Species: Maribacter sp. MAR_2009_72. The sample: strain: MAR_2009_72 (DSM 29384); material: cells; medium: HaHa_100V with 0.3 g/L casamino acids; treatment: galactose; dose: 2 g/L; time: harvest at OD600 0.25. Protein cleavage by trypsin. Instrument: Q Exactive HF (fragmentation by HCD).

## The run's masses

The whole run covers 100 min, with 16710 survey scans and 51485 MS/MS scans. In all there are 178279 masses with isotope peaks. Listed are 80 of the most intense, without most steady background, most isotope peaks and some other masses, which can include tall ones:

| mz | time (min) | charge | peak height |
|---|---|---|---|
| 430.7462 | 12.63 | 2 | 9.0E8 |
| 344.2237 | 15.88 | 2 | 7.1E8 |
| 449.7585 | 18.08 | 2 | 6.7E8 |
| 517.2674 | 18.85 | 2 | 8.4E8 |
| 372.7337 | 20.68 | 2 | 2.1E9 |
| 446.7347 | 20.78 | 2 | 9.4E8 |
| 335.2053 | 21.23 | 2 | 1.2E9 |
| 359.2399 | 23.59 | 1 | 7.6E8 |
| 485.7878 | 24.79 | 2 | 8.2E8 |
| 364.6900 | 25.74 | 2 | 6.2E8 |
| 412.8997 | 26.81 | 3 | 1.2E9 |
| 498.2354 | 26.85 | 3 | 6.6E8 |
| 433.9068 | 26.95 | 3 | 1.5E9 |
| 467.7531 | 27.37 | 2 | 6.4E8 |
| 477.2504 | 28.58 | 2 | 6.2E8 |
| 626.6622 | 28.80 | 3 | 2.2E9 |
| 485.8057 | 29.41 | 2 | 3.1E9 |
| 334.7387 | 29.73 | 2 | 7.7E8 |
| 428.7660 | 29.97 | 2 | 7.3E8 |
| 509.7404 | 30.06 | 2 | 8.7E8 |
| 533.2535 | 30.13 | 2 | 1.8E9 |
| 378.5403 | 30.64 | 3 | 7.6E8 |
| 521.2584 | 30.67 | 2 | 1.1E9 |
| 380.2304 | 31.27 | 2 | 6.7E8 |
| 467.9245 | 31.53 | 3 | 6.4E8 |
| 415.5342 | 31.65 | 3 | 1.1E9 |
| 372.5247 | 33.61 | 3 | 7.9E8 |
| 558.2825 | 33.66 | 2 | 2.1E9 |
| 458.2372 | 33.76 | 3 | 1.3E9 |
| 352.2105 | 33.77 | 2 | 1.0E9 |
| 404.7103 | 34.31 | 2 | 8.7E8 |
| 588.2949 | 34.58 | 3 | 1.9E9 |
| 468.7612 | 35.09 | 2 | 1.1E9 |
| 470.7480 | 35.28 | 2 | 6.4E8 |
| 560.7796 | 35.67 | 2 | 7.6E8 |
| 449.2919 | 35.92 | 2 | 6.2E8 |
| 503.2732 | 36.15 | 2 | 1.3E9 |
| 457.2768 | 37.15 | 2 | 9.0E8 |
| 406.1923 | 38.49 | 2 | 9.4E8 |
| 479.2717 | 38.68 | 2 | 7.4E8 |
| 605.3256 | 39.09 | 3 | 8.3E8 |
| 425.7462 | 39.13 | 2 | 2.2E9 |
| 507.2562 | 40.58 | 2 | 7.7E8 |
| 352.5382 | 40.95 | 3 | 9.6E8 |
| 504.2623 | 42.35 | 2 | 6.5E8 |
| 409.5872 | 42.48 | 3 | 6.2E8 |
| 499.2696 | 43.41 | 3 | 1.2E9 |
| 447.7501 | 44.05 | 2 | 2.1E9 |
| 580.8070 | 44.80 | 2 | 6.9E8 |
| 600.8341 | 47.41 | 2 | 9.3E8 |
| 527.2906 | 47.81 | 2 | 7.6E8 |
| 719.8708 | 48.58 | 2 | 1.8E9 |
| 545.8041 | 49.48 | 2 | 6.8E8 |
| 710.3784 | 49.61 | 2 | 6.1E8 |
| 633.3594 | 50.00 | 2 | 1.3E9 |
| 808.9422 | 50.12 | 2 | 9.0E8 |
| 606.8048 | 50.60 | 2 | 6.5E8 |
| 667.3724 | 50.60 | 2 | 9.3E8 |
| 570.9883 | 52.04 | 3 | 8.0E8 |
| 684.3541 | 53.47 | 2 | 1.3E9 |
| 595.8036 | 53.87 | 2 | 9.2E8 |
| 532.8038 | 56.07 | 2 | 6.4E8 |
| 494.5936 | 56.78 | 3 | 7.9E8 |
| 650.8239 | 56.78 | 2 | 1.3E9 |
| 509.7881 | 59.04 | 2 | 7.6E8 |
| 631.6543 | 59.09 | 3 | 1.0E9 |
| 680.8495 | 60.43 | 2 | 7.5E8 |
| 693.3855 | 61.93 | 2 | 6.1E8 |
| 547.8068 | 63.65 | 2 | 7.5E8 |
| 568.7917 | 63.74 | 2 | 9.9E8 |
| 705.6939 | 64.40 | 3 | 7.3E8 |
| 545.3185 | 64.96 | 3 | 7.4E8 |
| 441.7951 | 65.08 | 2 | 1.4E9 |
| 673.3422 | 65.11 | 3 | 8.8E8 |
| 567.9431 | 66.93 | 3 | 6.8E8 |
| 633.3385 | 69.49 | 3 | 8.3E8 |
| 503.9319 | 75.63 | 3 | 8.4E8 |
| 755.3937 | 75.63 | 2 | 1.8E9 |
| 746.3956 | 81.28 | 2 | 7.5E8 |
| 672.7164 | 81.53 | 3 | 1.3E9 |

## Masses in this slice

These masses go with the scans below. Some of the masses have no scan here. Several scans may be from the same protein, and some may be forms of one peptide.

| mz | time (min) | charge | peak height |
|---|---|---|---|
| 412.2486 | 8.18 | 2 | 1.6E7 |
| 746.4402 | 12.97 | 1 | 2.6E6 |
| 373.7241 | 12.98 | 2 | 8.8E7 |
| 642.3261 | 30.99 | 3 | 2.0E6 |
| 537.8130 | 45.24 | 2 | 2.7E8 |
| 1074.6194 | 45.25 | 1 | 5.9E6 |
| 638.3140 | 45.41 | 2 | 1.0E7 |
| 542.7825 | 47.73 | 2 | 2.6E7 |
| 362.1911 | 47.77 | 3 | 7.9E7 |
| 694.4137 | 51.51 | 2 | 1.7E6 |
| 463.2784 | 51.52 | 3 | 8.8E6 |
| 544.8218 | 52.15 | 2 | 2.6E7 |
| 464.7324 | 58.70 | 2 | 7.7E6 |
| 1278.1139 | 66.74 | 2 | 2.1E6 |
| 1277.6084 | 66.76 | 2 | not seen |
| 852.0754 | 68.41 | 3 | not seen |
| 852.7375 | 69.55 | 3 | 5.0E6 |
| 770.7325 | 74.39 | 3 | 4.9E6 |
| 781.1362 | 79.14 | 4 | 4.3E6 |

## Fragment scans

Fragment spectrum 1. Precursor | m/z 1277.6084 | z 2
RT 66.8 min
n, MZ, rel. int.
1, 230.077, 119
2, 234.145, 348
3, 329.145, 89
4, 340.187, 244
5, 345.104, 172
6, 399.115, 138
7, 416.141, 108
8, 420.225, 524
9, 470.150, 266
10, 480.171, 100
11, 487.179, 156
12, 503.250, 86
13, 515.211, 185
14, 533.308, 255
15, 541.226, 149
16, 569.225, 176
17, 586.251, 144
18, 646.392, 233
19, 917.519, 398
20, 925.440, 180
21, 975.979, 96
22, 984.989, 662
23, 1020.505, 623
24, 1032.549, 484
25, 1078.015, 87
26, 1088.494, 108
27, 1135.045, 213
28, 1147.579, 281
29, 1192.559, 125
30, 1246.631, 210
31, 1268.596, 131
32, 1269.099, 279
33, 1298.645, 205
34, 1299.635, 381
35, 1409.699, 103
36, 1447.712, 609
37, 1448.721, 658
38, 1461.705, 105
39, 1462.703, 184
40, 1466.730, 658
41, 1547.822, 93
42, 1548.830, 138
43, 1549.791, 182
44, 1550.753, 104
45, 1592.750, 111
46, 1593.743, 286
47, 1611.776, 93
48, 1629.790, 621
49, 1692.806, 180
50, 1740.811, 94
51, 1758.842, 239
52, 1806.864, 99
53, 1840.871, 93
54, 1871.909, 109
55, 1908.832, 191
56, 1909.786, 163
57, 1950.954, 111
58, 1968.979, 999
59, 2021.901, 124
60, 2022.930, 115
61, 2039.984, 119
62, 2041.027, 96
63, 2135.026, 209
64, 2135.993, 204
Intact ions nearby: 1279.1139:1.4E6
Peak annotations:
y(2) +SK: 234.145
y(3) +W: 420.225
y(4) +L: 533.308
y(5) +I: 646.392
y(7) +RD: 917.519
y(8) +D: 1032.549
y(9) +D: 1147.579
y(10) +V: 1246.631
y(11) +Y: 1409.699
y(12) +G: 1466.730
y(13) +Y: 1629.790
y(14) +E: 1758.842
y(15) +L: 1871.909
y(16) +P: 1968.979
y(16)^2: 984.989
y(17) +A: 2039.984
y(17)^2: 1020.505
y(18)^2 +D: 1078.015
y(19)^2 +N: 1135.045
y(20)^2 +D: 1192.559
b(5): 515.211
b(6) +A: 586.251
b(9) +PLE: 925.440
b(10) +Y: 1088.494
b(17): 1908.832
b(18) +I: 2021.901
b(19) +L: 2135.026
y(12)-H2O: 1448.721
y(13)-H2O: 1611.776
y(14)-H2O: 1740.811
y(16)-H2O: 1950.954
y(16)-H2O^2: 975.979
b(6)-NH3: 569.225
p-H2O^2: 1268.596
p-NH3^2: 1269.099
DN internal: 230.077
VDN internal: 329.145
PLE internal: 340.187
DND internal: 345.104
DNDA internal: 416.141
PLEY internal: 503.250
Best hit: AVDNDAPLEYGYVDDRDILWSK
Chance of being right: 99%
Competing matches: none found
From: Protein involved in gliding motility GldN (SAMN05192540_0619, A0A1H4JX96, Maribacter dokdonensis)

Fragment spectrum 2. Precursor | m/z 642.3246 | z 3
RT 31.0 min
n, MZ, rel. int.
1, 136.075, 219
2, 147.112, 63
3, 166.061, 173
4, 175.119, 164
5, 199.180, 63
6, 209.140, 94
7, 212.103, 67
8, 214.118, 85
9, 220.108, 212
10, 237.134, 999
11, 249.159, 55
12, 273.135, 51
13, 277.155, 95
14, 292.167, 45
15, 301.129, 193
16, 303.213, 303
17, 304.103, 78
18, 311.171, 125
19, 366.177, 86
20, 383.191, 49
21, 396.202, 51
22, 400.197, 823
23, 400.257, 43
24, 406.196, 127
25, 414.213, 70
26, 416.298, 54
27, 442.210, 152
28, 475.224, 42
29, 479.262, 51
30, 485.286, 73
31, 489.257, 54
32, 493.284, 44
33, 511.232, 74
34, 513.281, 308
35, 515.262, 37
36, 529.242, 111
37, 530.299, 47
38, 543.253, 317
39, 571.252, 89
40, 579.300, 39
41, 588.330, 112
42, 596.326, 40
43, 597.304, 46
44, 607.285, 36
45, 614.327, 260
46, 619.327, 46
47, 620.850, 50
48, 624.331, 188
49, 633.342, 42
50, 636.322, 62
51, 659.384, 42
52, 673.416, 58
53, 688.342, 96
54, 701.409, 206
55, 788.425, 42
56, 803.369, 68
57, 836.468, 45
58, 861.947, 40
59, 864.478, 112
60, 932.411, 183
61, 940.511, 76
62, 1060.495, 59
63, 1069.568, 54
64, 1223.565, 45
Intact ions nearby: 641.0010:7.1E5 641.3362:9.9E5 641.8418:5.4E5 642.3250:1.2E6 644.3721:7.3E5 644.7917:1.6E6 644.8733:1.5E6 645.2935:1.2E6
Peak annotations:
y(1) +R: 175.119
y(4) +QGD: 475.224
y(6) +NV: 688.342
y(7) +D: 803.369
y(8) +E: 932.411
y(9) +K: 1060.495
y(10) +Y: 1223.565
b(4): 489.257
b(5) +V: 588.330
b(6) +I: 701.409
b(7) +Y: 864.478
a(6): 673.416
p-NH3^3: 636.322
immonium Y: 136.075
Best hit: RFNAVIYKEDNVQGDR as its M+1 isotope
Chance of being right: 90%
Competing matches: none found

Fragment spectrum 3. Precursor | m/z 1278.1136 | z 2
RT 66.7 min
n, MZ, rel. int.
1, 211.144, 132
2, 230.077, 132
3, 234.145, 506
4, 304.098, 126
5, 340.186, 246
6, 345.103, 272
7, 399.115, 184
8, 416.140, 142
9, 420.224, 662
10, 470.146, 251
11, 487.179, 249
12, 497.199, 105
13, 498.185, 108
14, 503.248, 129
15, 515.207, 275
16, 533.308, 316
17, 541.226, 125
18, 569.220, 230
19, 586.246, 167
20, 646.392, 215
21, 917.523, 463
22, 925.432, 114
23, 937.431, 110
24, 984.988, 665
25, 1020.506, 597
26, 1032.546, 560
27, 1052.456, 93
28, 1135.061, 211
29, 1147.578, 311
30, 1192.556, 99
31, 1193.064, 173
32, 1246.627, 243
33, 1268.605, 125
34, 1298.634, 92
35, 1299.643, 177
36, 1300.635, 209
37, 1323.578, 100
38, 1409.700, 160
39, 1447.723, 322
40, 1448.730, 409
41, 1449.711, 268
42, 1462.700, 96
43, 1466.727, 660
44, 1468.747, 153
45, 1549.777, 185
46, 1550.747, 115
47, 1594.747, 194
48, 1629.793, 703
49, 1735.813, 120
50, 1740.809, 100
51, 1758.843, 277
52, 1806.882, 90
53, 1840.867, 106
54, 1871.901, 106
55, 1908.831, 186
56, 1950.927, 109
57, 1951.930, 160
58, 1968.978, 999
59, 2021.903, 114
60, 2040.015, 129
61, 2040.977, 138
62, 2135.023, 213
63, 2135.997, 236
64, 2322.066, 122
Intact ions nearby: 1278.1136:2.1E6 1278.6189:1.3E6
Peak annotations:
y(2) +SK: 234.145
y(3) +W: 420.224
y(4) +L: 533.308
y(5) +I: 646.392
y(7) +RD: 917.523
y(8) +D: 1032.546
y(9) +D: 1147.578
y(10) +V: 1246.627
y(11) +Y: 1409.700
y(12) +G: 1466.727
y(13) +Y: 1629.793
y(14) +E: 1758.843
y(15) +L: 1871.901
y(16) +P: 1968.978
y(16)^2: 984.988
y(17) +A: 2040.015
y(17)^2: 1020.506
y(19)^2 +ND: 1135.061
y(20)^2 +D: 1192.556
b(5): 515.207
b(6) +A: 586.246
b(9) +PLE: 925.432
b(17): 1908.831
b(18) +I: 2021.903
b(19) +L: 2135.023
y(12)-H2O: 1448.730
y(12)-NH3: 1449.711
y(14)-H2O: 1740.809
y(16)-H2O: 1950.927
y(16)-NH3: 1951.930
b(5)-H2O: 497.199
b(5)-NH3: 498.185
b(6)-NH3: 569.220
p-H2O^2: 1268.605
PL internal: 211.144
DN internal: 230.077
PLE internal: 340.186
DND internal: 345.103
DNDA internal: 416.140
PLEY internal: 503.248
y(20)^2 M+1: 1193.064
Best hit: AVDNDAPLEYGYVDDRDILWSK as its M+1 isotope
Chance of being right: 99%
Competing matches: none found
From: Protein involved in gliding motility GldN (SAMN05192540_0619, A0A1H4JX96, Maribacter dokdonensis)

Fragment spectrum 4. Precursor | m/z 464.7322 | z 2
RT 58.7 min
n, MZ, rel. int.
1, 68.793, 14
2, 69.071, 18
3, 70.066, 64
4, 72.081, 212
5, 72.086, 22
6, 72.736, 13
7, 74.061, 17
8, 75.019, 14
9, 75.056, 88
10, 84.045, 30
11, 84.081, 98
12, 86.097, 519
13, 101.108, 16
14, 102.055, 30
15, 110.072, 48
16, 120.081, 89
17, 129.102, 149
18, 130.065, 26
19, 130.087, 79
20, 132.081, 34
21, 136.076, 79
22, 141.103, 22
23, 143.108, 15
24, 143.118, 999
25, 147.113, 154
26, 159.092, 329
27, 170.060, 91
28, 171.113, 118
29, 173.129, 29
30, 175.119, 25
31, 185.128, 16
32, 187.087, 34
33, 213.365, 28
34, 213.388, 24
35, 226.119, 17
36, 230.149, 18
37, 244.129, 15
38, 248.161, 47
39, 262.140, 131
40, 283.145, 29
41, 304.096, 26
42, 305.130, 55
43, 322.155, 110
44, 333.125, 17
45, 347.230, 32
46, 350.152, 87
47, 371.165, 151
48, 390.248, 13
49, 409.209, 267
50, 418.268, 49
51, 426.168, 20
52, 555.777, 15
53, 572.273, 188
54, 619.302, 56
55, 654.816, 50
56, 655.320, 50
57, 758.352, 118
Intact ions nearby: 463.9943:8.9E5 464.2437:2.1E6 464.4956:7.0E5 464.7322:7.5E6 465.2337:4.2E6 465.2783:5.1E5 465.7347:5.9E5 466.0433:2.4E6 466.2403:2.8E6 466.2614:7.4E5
Peak annotations:
y(1) +K: 147.113
y(2) +D: 262.140
y(3) +F: 409.209
y(4) +Y: 572.273
y(5) +W: 758.352
b(2) +GI: 171.113
y(1)-H2O: 129.102
y(1)-NH3: 130.087
y(2)-H2O: 244.129
y(5)-NH3^2: 371.165
a(2): 143.118
WY-CO internal: 322.155
WY internal: 350.152
YFD internal: 426.168
immonium K-NH3: 84.081
immonium L/I: 86.097
immonium K: 101.108
immonium F: 120.081
immonium Y: 136.076
immonium W: 159.092
Best hit: GIWYFDK
Chance of being right: 99%
Competing matches: none found
From: Protein involved in gliding motility GldN (SAMN05192540_0619, A0A1H4JX96, Maribacter dokdonensis)

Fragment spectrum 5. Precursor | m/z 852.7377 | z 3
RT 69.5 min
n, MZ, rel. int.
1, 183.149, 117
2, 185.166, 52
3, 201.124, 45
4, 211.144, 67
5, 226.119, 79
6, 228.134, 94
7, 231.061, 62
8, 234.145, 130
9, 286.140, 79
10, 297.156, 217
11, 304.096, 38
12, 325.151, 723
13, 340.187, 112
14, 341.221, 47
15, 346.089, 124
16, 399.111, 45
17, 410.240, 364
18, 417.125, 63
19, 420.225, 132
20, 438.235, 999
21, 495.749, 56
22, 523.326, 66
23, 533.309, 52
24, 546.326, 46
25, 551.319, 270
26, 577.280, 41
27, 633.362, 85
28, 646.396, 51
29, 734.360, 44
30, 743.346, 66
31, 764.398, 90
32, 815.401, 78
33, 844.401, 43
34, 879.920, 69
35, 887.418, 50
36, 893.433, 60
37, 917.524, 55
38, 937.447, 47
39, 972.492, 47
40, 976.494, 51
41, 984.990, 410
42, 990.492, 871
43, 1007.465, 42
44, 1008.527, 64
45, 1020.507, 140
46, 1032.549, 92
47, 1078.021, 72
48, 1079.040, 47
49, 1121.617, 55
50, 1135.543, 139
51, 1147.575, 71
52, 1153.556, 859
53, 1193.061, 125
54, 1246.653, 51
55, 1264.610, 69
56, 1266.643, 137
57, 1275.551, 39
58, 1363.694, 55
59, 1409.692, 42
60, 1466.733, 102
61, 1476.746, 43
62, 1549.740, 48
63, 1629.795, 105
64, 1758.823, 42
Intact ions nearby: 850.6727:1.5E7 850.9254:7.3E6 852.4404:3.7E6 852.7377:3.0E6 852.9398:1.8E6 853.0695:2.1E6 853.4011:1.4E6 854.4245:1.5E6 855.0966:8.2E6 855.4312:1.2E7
Peak annotations:
y(2) +SK: 234.145
y(3) +W: 420.225
y(4) +L: 533.309
y(5) +I: 646.396
y(7) +RD: 917.524
y(8) +D: 1032.549
y(9) +D: 1147.575
y(10) +V: 1246.653
y(12) +GY: 1466.733
y(13) +Y: 1629.795
y(13)^2: 815.401
y(14) +E: 1758.823
y(14)^2: 879.920
y(16)^2 +PL: 984.990
y(17)^2 +A: 1020.507
y(18)^2 +D: 1078.021
y(19)^2 +N[+0.9840]: 1135.543
y(20)^2 +D: 1193.061
b(3) +AVD: 286.140
PLE internal: 340.187
DN[+0.9840]D internal: 346.089
DN[+0.9840]DA internal: 417.125
Best hit: AVDN[+0.9840]DAPLEYGYVDDRDILWSK as its M+1 isotope
Chance of being right: 90%
Competing matches: none found
From: Protein involved in gliding motility GldN (SAMN05192540_0619, A0A1H4JX96, Maribacter dokdonensis)

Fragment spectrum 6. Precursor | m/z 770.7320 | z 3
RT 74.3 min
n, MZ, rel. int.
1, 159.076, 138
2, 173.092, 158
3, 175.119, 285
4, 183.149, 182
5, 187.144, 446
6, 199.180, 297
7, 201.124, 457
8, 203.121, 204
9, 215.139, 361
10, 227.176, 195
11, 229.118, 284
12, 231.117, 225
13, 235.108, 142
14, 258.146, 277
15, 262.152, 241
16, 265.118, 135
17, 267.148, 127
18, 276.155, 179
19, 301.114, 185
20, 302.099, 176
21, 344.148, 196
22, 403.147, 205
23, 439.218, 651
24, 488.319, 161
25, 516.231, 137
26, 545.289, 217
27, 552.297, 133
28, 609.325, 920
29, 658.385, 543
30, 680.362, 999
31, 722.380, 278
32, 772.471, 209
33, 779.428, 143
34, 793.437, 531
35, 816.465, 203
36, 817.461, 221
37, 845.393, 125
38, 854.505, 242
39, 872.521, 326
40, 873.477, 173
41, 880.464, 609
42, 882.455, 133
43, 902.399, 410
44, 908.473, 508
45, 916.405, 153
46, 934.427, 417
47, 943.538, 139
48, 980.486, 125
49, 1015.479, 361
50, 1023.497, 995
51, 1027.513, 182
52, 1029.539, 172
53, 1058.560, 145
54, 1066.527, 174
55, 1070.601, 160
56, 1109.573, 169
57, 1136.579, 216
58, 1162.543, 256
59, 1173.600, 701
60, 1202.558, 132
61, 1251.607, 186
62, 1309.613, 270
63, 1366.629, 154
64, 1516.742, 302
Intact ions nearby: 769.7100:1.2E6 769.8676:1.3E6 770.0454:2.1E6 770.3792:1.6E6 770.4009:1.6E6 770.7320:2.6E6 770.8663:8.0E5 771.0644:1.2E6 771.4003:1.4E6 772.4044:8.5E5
Peak annotations:
y(2) +EK: 276.155
y(3) +Y: 439.218
y(4) +L: 552.297
y(5) +G: 609.325
y(6) +A: 680.362
y(7) +I: 793.437
y(8) +D: 908.473
y(9) +D: 1023.497
y(10) +L: 1136.579
y(11) +D: 1251.607
y(12) +D: 1366.629
b(5): 545.289
b(6) +I: 658.385
b(8) +LT: 872.521
b(9) +A: 943.538
b(10) +D: 1058.560
b(11) +D: 1173.600
b(14) +LDD: 1516.742
y(2)-H2O: 258.146
b(8)-H2O: 854.505
TA internal: 173.092
LT-CO internal: 187.144
IL-CO internal: 199.180
LS internal: 201.124
LT internal: 215.139
IL internal: 227.176
DI internal: 229.118
ADD internal: 302.099
TADD internal: 403.147
Best hit: KLSTDILTADDLDDIAGLYEK as its M+1 isotope
Chance of being right: 99%
Competing matches: none found

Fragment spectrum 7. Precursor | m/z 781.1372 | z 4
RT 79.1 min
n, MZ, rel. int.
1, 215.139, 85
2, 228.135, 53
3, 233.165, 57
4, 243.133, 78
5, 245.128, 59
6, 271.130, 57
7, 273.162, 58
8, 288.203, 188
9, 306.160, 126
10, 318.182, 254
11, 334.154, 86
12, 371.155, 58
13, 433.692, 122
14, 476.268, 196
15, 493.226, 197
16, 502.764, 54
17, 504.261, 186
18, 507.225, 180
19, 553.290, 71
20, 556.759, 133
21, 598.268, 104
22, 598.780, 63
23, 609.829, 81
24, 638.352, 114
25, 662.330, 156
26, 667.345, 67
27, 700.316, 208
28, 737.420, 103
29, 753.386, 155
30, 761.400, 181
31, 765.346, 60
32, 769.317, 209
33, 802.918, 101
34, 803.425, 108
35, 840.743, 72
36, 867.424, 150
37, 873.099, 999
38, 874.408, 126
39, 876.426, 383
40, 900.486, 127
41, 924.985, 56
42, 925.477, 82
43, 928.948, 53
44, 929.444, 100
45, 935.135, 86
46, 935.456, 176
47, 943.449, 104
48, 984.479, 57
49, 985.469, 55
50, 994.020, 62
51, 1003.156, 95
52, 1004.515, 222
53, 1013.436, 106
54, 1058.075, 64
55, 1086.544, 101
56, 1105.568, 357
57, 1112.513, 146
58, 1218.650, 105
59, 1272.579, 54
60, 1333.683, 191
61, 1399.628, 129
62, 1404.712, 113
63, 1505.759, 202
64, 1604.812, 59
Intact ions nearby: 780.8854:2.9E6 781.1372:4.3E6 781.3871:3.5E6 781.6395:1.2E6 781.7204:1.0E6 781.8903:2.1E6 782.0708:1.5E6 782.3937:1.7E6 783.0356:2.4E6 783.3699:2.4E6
Peak annotations:
y(2) +LR: 288.203
y(5) +MNE: 662.330
y(6) +V: 761.400
y(7) +D: 876.426
y(8) +K: 1004.515
y(8)^2: 502.764
y(9) +T: 1105.568
y(9)^2: 553.290
y(10) +I: 1218.650
y(10)^2: 609.829
y(11) +D: 1333.683
y(11)^2: 667.345
y(12) +A: 1404.712
y(13) +T: 1505.759
y(13)^2: 753.386
y(14) +V: 1604.812
y(14)^2: 802.918
y(16)^2 +PF: 924.985
y(23)^3: 840.743
y(24)^3 +P: 873.099
y(25)^3 +W: 935.135
y(27)^3 +GF: 1003.156
b(3) +LGF: 318.182
b(4) +W: 504.261
b(12): 1272.579
a(4): 476.268
IT internal: 215.139
EL internal: 243.133
PF internal: 245.128
FW-CO internal: 306.160
FW internal: 334.154
y(14)^2 M+1: 803.425
Best hit: LGFWPGGDRDGNPFVTADITKDVMNELR as its M+1 isotope
Chance of being right: 98%
Competing matches: none found

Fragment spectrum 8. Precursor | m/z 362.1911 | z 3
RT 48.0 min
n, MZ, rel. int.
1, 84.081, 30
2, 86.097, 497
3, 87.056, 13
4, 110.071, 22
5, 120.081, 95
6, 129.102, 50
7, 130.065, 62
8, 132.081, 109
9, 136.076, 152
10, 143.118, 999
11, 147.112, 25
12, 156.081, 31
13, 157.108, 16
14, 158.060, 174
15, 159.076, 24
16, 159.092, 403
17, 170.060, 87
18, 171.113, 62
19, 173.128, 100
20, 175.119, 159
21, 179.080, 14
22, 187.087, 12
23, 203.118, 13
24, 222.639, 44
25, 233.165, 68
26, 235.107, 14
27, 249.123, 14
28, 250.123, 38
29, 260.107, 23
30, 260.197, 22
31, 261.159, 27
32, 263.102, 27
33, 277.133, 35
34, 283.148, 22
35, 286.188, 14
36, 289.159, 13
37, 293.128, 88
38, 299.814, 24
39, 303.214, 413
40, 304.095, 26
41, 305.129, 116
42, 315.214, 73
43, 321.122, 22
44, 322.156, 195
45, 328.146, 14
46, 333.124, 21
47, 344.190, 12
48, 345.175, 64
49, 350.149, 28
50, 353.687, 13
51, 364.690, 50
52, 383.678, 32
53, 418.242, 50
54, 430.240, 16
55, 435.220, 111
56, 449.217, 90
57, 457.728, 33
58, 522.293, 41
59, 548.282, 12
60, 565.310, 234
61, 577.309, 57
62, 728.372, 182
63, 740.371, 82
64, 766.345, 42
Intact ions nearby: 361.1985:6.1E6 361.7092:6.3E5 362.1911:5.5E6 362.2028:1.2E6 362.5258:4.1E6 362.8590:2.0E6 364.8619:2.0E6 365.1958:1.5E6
Against scan 4, the neutral mass is about 156.10 Da heavier. Shared peaks include that scan's b(2). Moved by the same mass: scan 4's y(1) to 303.214 (y(2) here), y(2) to 418.242 (y(3) here), y(3) to 565.310 (y(4) here), y(4) to 728.372 (y(5) here).
Peak annotations:
y(1) +R: 175.119
y(2) +K: 303.214
y(3) +D: 418.242
y(4) +F: 565.310
y(5) +Y: 728.372
y(5)^2: 364.690
y(6)^2 +W: 457.728
b(2) +GI: 171.113
y(1)-H2O: 157.108
y(2)-NH3: 286.188
y(4)-NH3: 548.282
y(6)-NH3^2: 449.217
a(2): 143.118
FD-CO internal: 235.107
FD internal: 263.102
WY-CO internal: 322.156
WY internal: 350.149
immonium K-NH3: 84.081
immonium L/I: 86.097
immonium F: 120.081
immonium Y: 136.076
immonium W: 159.092
Best hit: GIWYFDKR
Chance of being right: 99%
Competing matches: none found
From: Protein involved in gliding motility GldN (SAMN05192540_0619, A0A1H4JX96, Maribacter dokdonensis)

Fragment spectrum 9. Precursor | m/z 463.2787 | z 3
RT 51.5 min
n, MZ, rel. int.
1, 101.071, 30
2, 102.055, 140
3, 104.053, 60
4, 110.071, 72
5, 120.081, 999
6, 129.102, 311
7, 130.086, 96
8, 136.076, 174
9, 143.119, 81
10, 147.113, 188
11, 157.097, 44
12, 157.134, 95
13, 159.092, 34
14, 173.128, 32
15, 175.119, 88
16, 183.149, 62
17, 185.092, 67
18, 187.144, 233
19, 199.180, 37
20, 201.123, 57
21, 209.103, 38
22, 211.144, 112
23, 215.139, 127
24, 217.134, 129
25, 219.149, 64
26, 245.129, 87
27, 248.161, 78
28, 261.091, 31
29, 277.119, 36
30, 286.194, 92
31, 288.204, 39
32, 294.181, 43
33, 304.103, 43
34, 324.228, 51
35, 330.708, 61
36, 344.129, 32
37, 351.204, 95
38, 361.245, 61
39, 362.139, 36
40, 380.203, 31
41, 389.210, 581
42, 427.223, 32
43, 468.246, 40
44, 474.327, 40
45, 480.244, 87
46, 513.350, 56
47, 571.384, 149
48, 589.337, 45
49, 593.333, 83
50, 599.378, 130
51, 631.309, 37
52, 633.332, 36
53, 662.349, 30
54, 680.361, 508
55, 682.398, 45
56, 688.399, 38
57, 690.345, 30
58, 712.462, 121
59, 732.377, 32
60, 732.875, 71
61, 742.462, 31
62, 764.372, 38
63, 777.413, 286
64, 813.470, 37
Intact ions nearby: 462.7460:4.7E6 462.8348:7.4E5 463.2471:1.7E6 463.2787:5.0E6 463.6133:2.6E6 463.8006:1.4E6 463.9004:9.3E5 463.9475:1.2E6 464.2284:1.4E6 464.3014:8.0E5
Peak annotations:
y(1) +K: 147.113
y(2) +T: 248.161
y(3) +I: 361.245
y(4) +L: 474.327
y(5) +P: 571.384
y(5)^2: 286.194
b(5): 589.337
b(6) +V: 688.399
y(1)-H2O: 129.102
y(1)-NH3: 130.086
a(2): 157.134
PLI internal: 324.228
immonium E: 102.055
immonium F: 120.081
Best hit: ALKQ[+0.9840]FVEPLITK
Chance of being right: 90%
Competing matches: none found
From: Large ribosomal subunit protein bL17 (rplQ, A0A1H4NCD6, Maribacter dokdonensis)

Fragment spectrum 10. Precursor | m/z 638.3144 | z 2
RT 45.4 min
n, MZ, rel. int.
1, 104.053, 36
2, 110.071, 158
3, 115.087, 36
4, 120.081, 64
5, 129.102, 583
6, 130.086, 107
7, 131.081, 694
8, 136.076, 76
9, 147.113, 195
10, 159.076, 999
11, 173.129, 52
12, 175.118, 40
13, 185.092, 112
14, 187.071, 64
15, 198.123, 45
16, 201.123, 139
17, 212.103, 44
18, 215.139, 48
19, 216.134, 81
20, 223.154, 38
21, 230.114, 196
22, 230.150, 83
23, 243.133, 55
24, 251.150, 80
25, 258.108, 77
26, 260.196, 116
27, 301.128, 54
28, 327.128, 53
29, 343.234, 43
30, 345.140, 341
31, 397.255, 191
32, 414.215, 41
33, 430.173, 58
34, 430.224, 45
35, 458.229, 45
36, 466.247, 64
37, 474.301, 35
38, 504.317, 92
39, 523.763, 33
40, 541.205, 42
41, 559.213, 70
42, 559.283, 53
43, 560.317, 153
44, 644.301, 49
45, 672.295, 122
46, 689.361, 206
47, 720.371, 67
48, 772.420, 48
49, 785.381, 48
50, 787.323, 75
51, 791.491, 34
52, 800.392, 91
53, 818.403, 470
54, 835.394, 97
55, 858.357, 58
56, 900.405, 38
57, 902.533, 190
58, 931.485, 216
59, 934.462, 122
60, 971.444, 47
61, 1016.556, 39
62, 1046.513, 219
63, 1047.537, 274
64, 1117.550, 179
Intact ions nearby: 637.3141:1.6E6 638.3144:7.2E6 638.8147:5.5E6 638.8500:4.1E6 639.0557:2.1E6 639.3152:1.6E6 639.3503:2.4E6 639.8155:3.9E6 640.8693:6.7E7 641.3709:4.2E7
Peak annotations:
y(1) +K: 147.113
y(2) +I: 260.196
y(3) +H: 397.255
y(4) +Y: 560.317
y(5) +E: 689.361
y(6) +E: 818.403
y(7) +I: 931.485
y(7)^2: 466.247
y(8) +D: 1046.513
y(8)^2: 523.763
y(9) +A: 1117.550
y(9)^2: 559.283
b(2) +SA: 159.076
b(3) +A: 230.114
b(4) +D: 345.140
b(5) +I: 458.229
y(1)-H2O: 129.102
y(1)-NH3: 130.086
y(6)-H2O: 800.392
b(3)-H2O: 212.103
b(4)-H2O: 327.128
a(2): 131.081
AD internal: 187.071
IE-CO internal: 215.139
HI-CO internal: 223.154
IE internal: 243.133
HI internal: 251.150
AAD internal: 258.108
YH internal: 301.128
YHI internal: 414.215
EYH internal: 430.173
EEYH internal: 559.213
immonium H: 110.071
immonium Y: 136.076
Best hit: SAADIEEYHIK
Chance of being right: 99%
Competing matches: none found
From: Protein involved in gliding motility GldN (SAMN05192540_0619, A0A1H4JX96, Maribacter dokdonensis)

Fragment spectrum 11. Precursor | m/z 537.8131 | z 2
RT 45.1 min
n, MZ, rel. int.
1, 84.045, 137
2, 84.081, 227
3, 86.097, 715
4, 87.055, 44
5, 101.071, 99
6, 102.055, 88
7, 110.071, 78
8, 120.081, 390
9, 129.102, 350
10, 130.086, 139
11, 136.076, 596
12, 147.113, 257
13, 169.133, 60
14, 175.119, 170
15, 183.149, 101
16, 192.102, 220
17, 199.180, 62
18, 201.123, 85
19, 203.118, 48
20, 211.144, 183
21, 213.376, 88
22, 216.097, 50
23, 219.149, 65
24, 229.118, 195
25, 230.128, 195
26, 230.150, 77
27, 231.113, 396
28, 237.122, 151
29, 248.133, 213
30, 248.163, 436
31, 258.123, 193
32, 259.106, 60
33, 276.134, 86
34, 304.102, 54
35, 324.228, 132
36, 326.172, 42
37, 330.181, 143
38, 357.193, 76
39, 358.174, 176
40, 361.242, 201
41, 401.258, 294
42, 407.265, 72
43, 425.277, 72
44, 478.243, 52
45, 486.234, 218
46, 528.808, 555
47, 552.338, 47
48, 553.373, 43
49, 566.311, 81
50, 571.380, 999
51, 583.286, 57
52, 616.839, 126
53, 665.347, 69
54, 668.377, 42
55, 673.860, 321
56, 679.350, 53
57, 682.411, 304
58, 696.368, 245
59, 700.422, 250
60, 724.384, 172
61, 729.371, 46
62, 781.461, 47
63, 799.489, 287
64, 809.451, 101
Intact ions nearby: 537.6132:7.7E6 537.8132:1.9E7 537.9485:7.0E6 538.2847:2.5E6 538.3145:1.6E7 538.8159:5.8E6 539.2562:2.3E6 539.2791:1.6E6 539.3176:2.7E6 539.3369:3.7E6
Against scan 9, this peptide measures about 313.20 Da lighter. The peaks in common include scan 9's y(1), y(2), y(3) and y(5). Moved by the same mass: that scan's b(5) to 276.134 (b(2) here).
Peak annotations:
y(1) +K: 147.113
y(2) +T: 248.163
y(3) +I: 361.242
y(5) +PL: 571.380
y(6) +E: 700.422
y(7) +V: 799.489
b(2) +QF: 276.134
y(1)-H2O: 129.102
y(1)-NH3: 130.086
y(2)-H2O: 230.150
y(5)-H2O: 553.373
y(6)-H2O: 682.411
b(2)-H2O: 258.123
b(2)-NH3: 259.106
b(3)-H2O: 357.193
b(3)-NH3: 358.174
b(4)-H2O: 486.234
b(5)-H2O: 583.286
b(6)-H2O: 696.368
b(7)-H2O: 809.451
a(1): 101.071
p-H2O^2: 528.808
PL-CO internal: 183.149
VE-CO internal: 201.123
PL internal: 211.144
VE internal: 229.118
PLI internal: 324.228
VEP internal: 326.172
PLIT internal: 425.277
immonium E-H2O: 84.045
immonium K-NH3: 84.081
immonium L/I: 86.097
immonium E: 102.055
immonium F: 120.081
Best hit: QFVEPLITK
Chance of being right: 99%
Competing matches: none found
From: Large ribosomal subunit protein bL17 (rplQ, A0A1H4NCD6, Maribacter dokdonensis)

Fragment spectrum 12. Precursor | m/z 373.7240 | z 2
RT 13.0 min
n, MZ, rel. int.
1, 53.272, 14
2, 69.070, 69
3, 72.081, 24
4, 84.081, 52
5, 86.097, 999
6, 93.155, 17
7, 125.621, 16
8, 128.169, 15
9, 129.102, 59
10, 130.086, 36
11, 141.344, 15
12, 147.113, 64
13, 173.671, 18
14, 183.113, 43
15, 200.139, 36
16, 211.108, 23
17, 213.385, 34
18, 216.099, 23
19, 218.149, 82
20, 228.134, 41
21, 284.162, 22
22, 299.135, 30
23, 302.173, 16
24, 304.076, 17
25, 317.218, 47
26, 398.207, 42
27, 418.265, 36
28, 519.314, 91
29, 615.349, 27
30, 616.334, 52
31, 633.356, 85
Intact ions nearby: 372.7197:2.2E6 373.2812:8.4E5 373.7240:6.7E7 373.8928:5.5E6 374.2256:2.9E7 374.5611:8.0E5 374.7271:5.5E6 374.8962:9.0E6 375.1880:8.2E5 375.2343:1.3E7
Peak annotations:
y(1) +K: 147.113
y(2) +A: 218.149
y(3) +V: 317.218
y(4) +T: 418.265
y(5) +T: 519.314
y(6) +N: 633.356
b(2) +IN: 228.134
y(1)-H2O: 129.102
y(1)-NH3: 130.086
y(6)-H2O: 615.349
y(6)-NH3: 616.334
b(2)-NH3: 211.108
a(2): 200.139
NT internal: 216.099
TTV-H2O internal: 284.162
TTV internal: 302.173
immonium V: 72.081
immonium K-NH3: 84.081
immonium L/I: 86.097
Best hit: INTTVAK
Chance of being right: 99%
Competing matches: none found
From: Large ribosomal subunit protein bL17 (rplQ, A0A1H4NCD6, Maribacter dokdonensis)

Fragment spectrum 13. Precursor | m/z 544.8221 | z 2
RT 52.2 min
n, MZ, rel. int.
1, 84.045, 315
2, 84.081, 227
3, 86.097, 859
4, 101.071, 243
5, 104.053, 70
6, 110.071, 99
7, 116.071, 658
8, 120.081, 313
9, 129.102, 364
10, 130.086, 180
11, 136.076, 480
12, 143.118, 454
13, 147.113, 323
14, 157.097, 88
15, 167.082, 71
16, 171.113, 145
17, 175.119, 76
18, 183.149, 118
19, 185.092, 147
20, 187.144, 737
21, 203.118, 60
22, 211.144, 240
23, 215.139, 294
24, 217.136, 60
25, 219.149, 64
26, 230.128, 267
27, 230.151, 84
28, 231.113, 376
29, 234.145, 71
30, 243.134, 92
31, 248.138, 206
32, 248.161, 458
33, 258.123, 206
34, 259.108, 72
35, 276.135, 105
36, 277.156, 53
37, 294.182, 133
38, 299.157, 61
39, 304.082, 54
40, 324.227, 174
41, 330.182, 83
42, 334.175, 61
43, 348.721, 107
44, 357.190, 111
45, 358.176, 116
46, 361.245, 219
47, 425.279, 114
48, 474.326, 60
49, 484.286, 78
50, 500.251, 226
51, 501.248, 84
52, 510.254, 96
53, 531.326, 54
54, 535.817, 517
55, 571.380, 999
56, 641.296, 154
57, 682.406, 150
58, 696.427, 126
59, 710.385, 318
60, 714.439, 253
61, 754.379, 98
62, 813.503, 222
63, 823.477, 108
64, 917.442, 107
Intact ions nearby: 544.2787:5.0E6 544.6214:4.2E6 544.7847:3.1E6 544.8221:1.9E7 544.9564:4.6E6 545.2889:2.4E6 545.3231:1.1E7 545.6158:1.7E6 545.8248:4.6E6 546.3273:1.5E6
Compared with scan 11, the neutral mass is about 14.02 Da heavier. Recurring here: that scan's b(2), y(1), y(2), y(3) and y(5). Shifted by that mass: scan 11's y(6) to 714.439, y(7) to 813.503.
Peak annotations:
y(1) +K: 147.113
y(2) +T: 248.161
y(3) +I: 361.245
y(4) +L: 474.326
y(5) +P: 571.380
y(6) +E[+14.0157]: 714.439
y(7) +V: 813.503
b(2) +QF: 276.135
y(1)-H2O: 129.102
y(1)-NH3: 130.086
y(2)-H2O: 230.151
y(6)-H2O: 696.427
y(6)-H2O^2: 348.721
b(2)-H2O: 258.123
b(2)-NH3: 259.108
b(3)-H2O: 357.190
b(3)-NH3: 358.176
b(4)-H2O: 500.251
b(6)-H2O: 710.385
b(7)-H2O: 823.477
a(1): 101.071
a(2): 248.138
p-H2O^2: 535.817
PL-CO internal: 183.149
IT-CO internal: 187.144
PL internal: 211.144
IT internal: 215.139
VE[+14.0157] internal: 243.134
PLI internal: 324.227
PLIT internal: 425.279
immonium Q-NH3: 84.045
immonium K-NH3: 84.081
immonium L/I: 86.097
immonium F: 120.081
Best hit: QFVE[+14.0157]PLITK
Chance of being right: 90%
Competing matches: none found
From: Large ribosomal subunit protein bL17 (rplQ, A0A1H4NCD6, Maribacter dokdonensis)

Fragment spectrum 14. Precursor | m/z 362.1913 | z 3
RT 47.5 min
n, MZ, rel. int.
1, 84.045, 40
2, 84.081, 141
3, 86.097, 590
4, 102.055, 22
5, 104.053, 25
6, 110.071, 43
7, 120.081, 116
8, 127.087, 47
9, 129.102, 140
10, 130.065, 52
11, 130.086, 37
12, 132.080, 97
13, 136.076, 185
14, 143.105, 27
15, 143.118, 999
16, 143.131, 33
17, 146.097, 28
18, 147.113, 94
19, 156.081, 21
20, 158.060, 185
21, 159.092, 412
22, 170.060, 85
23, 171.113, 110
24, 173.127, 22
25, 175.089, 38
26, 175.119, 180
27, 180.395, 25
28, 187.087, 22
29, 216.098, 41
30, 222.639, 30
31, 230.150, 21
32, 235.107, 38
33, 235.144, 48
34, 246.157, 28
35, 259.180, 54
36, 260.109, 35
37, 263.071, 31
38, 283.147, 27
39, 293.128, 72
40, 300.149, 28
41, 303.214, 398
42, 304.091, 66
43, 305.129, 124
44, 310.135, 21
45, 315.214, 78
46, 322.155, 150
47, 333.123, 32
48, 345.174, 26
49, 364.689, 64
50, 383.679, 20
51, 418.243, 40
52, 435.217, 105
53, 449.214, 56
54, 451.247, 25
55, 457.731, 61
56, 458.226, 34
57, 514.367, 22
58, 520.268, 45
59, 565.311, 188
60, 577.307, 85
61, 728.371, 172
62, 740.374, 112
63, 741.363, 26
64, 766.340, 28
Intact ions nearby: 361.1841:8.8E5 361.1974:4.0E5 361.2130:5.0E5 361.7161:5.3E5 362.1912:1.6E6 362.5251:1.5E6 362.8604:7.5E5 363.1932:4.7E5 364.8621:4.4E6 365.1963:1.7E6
The same precursor as scan 8. Shared peaks include scan 8's b(2), y(1), y(2), y(3), y(4), y(5), y(5)^2 and y(6)^2.
Peak annotations:
y(1) +R: 175.119
y(2) +K: 303.214
y(3) +D: 418.243
y(4) +F: 565.311
y(5) +Y: 728.371
y(5)^2: 364.689
y(6)^2 +W: 457.731
b(2) +GI: 171.113
y(6)-NH3^2: 449.214
a(2): 143.118
immonium K-NH3: 84.081
immonium L/I: 86.097
immonium F: 120.081
immonium Y: 136.076
immonium W: 159.092
Best hit: GIWYFDKR
Chance of being right: 99%
Competing matches: none found
From: Protein involved in gliding motility GldN (SAMN05192540_0619, A0A1H4JX96, Maribacter dokdonensis)

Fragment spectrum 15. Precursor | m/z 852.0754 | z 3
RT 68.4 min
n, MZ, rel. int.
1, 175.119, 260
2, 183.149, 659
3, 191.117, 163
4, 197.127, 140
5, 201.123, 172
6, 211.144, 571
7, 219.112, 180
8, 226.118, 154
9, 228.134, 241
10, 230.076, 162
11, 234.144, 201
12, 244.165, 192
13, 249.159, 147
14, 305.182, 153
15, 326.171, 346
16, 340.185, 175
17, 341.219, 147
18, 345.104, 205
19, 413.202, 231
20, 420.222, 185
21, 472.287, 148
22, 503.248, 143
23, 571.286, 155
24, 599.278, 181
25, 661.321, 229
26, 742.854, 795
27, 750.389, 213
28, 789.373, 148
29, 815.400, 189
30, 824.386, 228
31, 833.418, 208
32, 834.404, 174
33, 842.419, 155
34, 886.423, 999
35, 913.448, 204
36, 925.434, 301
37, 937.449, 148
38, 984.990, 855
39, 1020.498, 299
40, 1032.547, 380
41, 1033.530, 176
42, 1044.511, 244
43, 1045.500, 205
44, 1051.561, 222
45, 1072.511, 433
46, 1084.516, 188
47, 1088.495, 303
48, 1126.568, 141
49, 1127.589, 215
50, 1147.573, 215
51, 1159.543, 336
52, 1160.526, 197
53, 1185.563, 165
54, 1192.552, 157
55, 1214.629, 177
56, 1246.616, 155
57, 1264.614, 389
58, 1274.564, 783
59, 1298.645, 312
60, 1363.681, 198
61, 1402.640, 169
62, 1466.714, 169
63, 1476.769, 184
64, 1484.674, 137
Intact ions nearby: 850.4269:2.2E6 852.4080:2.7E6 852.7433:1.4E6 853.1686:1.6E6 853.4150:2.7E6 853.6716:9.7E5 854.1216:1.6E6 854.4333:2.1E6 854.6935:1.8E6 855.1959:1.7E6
The same neutral mass as scan 1, in a different charge state, but 2 min later. Recurring here: scan 1's y(2), y(3), y(8), y(9), y(12), y(16)^2, y(17)^2 and y(20)^2.
Peak annotations:
y(2) +SK: 234.144
y(3) +W: 420.222
y(8): 1032.547
y(9) +D: 1147.573
y(12) +GYV: 1466.714
y(13)^2 +Y: 815.400
y(16)^2 +PLE: 984.990
y(17)^2 +A: 1020.498
y(20)^2 +DND: 1192.552
b(9): 925.434
b(10) +Y: 1088.495
Best hit: AVDNDAPLEYGYVDDRDILWSK
Chance of being right: 90%
Competing matches: none found
From: Protein involved in gliding motility GldN (SAMN05192540_0619, A0A1H4JX96, Maribacter dokdonensis)

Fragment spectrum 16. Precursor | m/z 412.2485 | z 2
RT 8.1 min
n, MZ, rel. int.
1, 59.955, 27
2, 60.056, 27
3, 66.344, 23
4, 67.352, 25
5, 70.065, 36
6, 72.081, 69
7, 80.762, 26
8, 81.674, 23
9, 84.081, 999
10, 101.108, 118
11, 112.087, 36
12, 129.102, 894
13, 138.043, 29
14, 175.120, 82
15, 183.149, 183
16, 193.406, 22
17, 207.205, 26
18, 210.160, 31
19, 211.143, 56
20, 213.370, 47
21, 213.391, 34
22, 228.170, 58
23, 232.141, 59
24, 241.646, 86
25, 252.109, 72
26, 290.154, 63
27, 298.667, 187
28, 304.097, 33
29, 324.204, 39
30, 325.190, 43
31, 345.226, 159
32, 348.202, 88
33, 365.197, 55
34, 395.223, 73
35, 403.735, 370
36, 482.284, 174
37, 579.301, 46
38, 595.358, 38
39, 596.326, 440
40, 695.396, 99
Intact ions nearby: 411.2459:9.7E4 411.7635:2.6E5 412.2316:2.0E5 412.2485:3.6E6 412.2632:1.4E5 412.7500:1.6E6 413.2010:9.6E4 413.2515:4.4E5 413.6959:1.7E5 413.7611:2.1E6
Peak annotations:
y(1) +R: 175.120
y(2) +G: 232.141
y(3) +L: 345.226
y(4) +H: 482.284
y(4)^2: 241.646
y(5) +N: 596.326
y(5)^2: 298.667
y(6) +V: 695.396
y(6)^2: 348.202
b(2) +KV: 228.170
b(6)^2: 325.190
y(5)-NH3: 579.301
y(5)-NH3^2: 290.154
b(2)-H2O: 210.160
b(2)-NH3: 211.143
b(3)-H2O: 324.204
a(1): 101.108
p-NH3^2: 403.735
NH internal: 252.109
immonium V: 72.081
immonium K-NH3: 84.081
immonium R-NH3: 112.087
Best hit: KVNHLGR
Chance of being right: 99%
Competing matches: none found
From: Large ribosomal subunit protein bL17 (rplQ, A0A1H4NCD6, Maribacter dokdonensis)

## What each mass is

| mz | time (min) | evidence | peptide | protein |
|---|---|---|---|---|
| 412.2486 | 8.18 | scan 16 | KVNHLGR | rplQ |
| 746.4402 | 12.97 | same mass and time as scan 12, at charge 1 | INTTVAK | rplQ |
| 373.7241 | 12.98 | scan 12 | INTTVAK | rplQ |
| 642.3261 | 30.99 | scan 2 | RFNAVIYKEDNVQGDR as its M+1 isotope | - |
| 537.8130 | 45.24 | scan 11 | QFVEPLITK | rplQ |
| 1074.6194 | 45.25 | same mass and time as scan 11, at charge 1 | QFVEPLITK | rplQ |
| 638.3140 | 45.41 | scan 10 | SAADIEEYHIK | Protein involved in gliding motility GldN (A0A1H4JX96) |
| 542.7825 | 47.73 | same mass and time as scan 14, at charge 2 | GIWYFDKR | Protein involved in gliding motility GldN (A0A1H4JX96) |
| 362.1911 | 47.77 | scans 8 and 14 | GIWYFDKR | Protein involved in gliding motility GldN (A0A1H4JX96) |
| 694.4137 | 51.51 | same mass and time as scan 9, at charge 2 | ALKQ[+0.9840]FVEPLITK | rplQ |
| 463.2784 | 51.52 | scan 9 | ALKQ[+0.9840]FVEPLITK | rplQ |
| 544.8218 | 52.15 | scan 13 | QFVE[+14.0157]PLITK | rplQ |
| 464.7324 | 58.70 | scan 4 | GIWYFDK | Protein involved in gliding motility GldN (A0A1H4JX96) |
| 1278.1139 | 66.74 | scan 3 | AVDNDAPLEYGYVDDRDILWSK as its M+1 isotope | Protein involved in gliding motility GldN (A0A1H4JX96) |
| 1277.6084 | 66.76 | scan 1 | AVDNDAPLEYGYVDDRDILWSK | Protein involved in gliding motility GldN (A0A1H4JX96) |
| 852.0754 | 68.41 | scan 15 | AVDNDAPLEYGYVDDRDILWSK | Protein involved in gliding motility GldN (A0A1H4JX96) |
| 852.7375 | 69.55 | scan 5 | AVDN[+0.9840]DAPLEYGYVDDRDILWSK as its M+1 isotope | Protein involved in gliding motility GldN (A0A1H4JX96) |
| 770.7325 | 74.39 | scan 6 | KLSTDILTADDLDDIAGLYEK as its M+1 isotope | - |
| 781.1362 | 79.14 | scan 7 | LGFWPGGDRDGNPFVTADITKDVMNELR as its M+1 isotope | - |

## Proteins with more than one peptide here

- Scans 1, 3, 4, 5, 8, 10, 14 and 15: 4 peptides of Protein involved in gliding motility GldN (SAMN05192540_0619, A0A1H4JX96, Maribacter dokdonensis). These scans cover residues 43-64 and 160-178 of its 295 residues.
- Scans 9, 11, 12, 13 and 16: 4 peptides of Large ribosomal subunit protein bL17 (rplQ, A0A1H4NCD6, Maribacter dokdonensis). These scans cover residues 6-12, 34-40 and 43-54 of its 184 residues.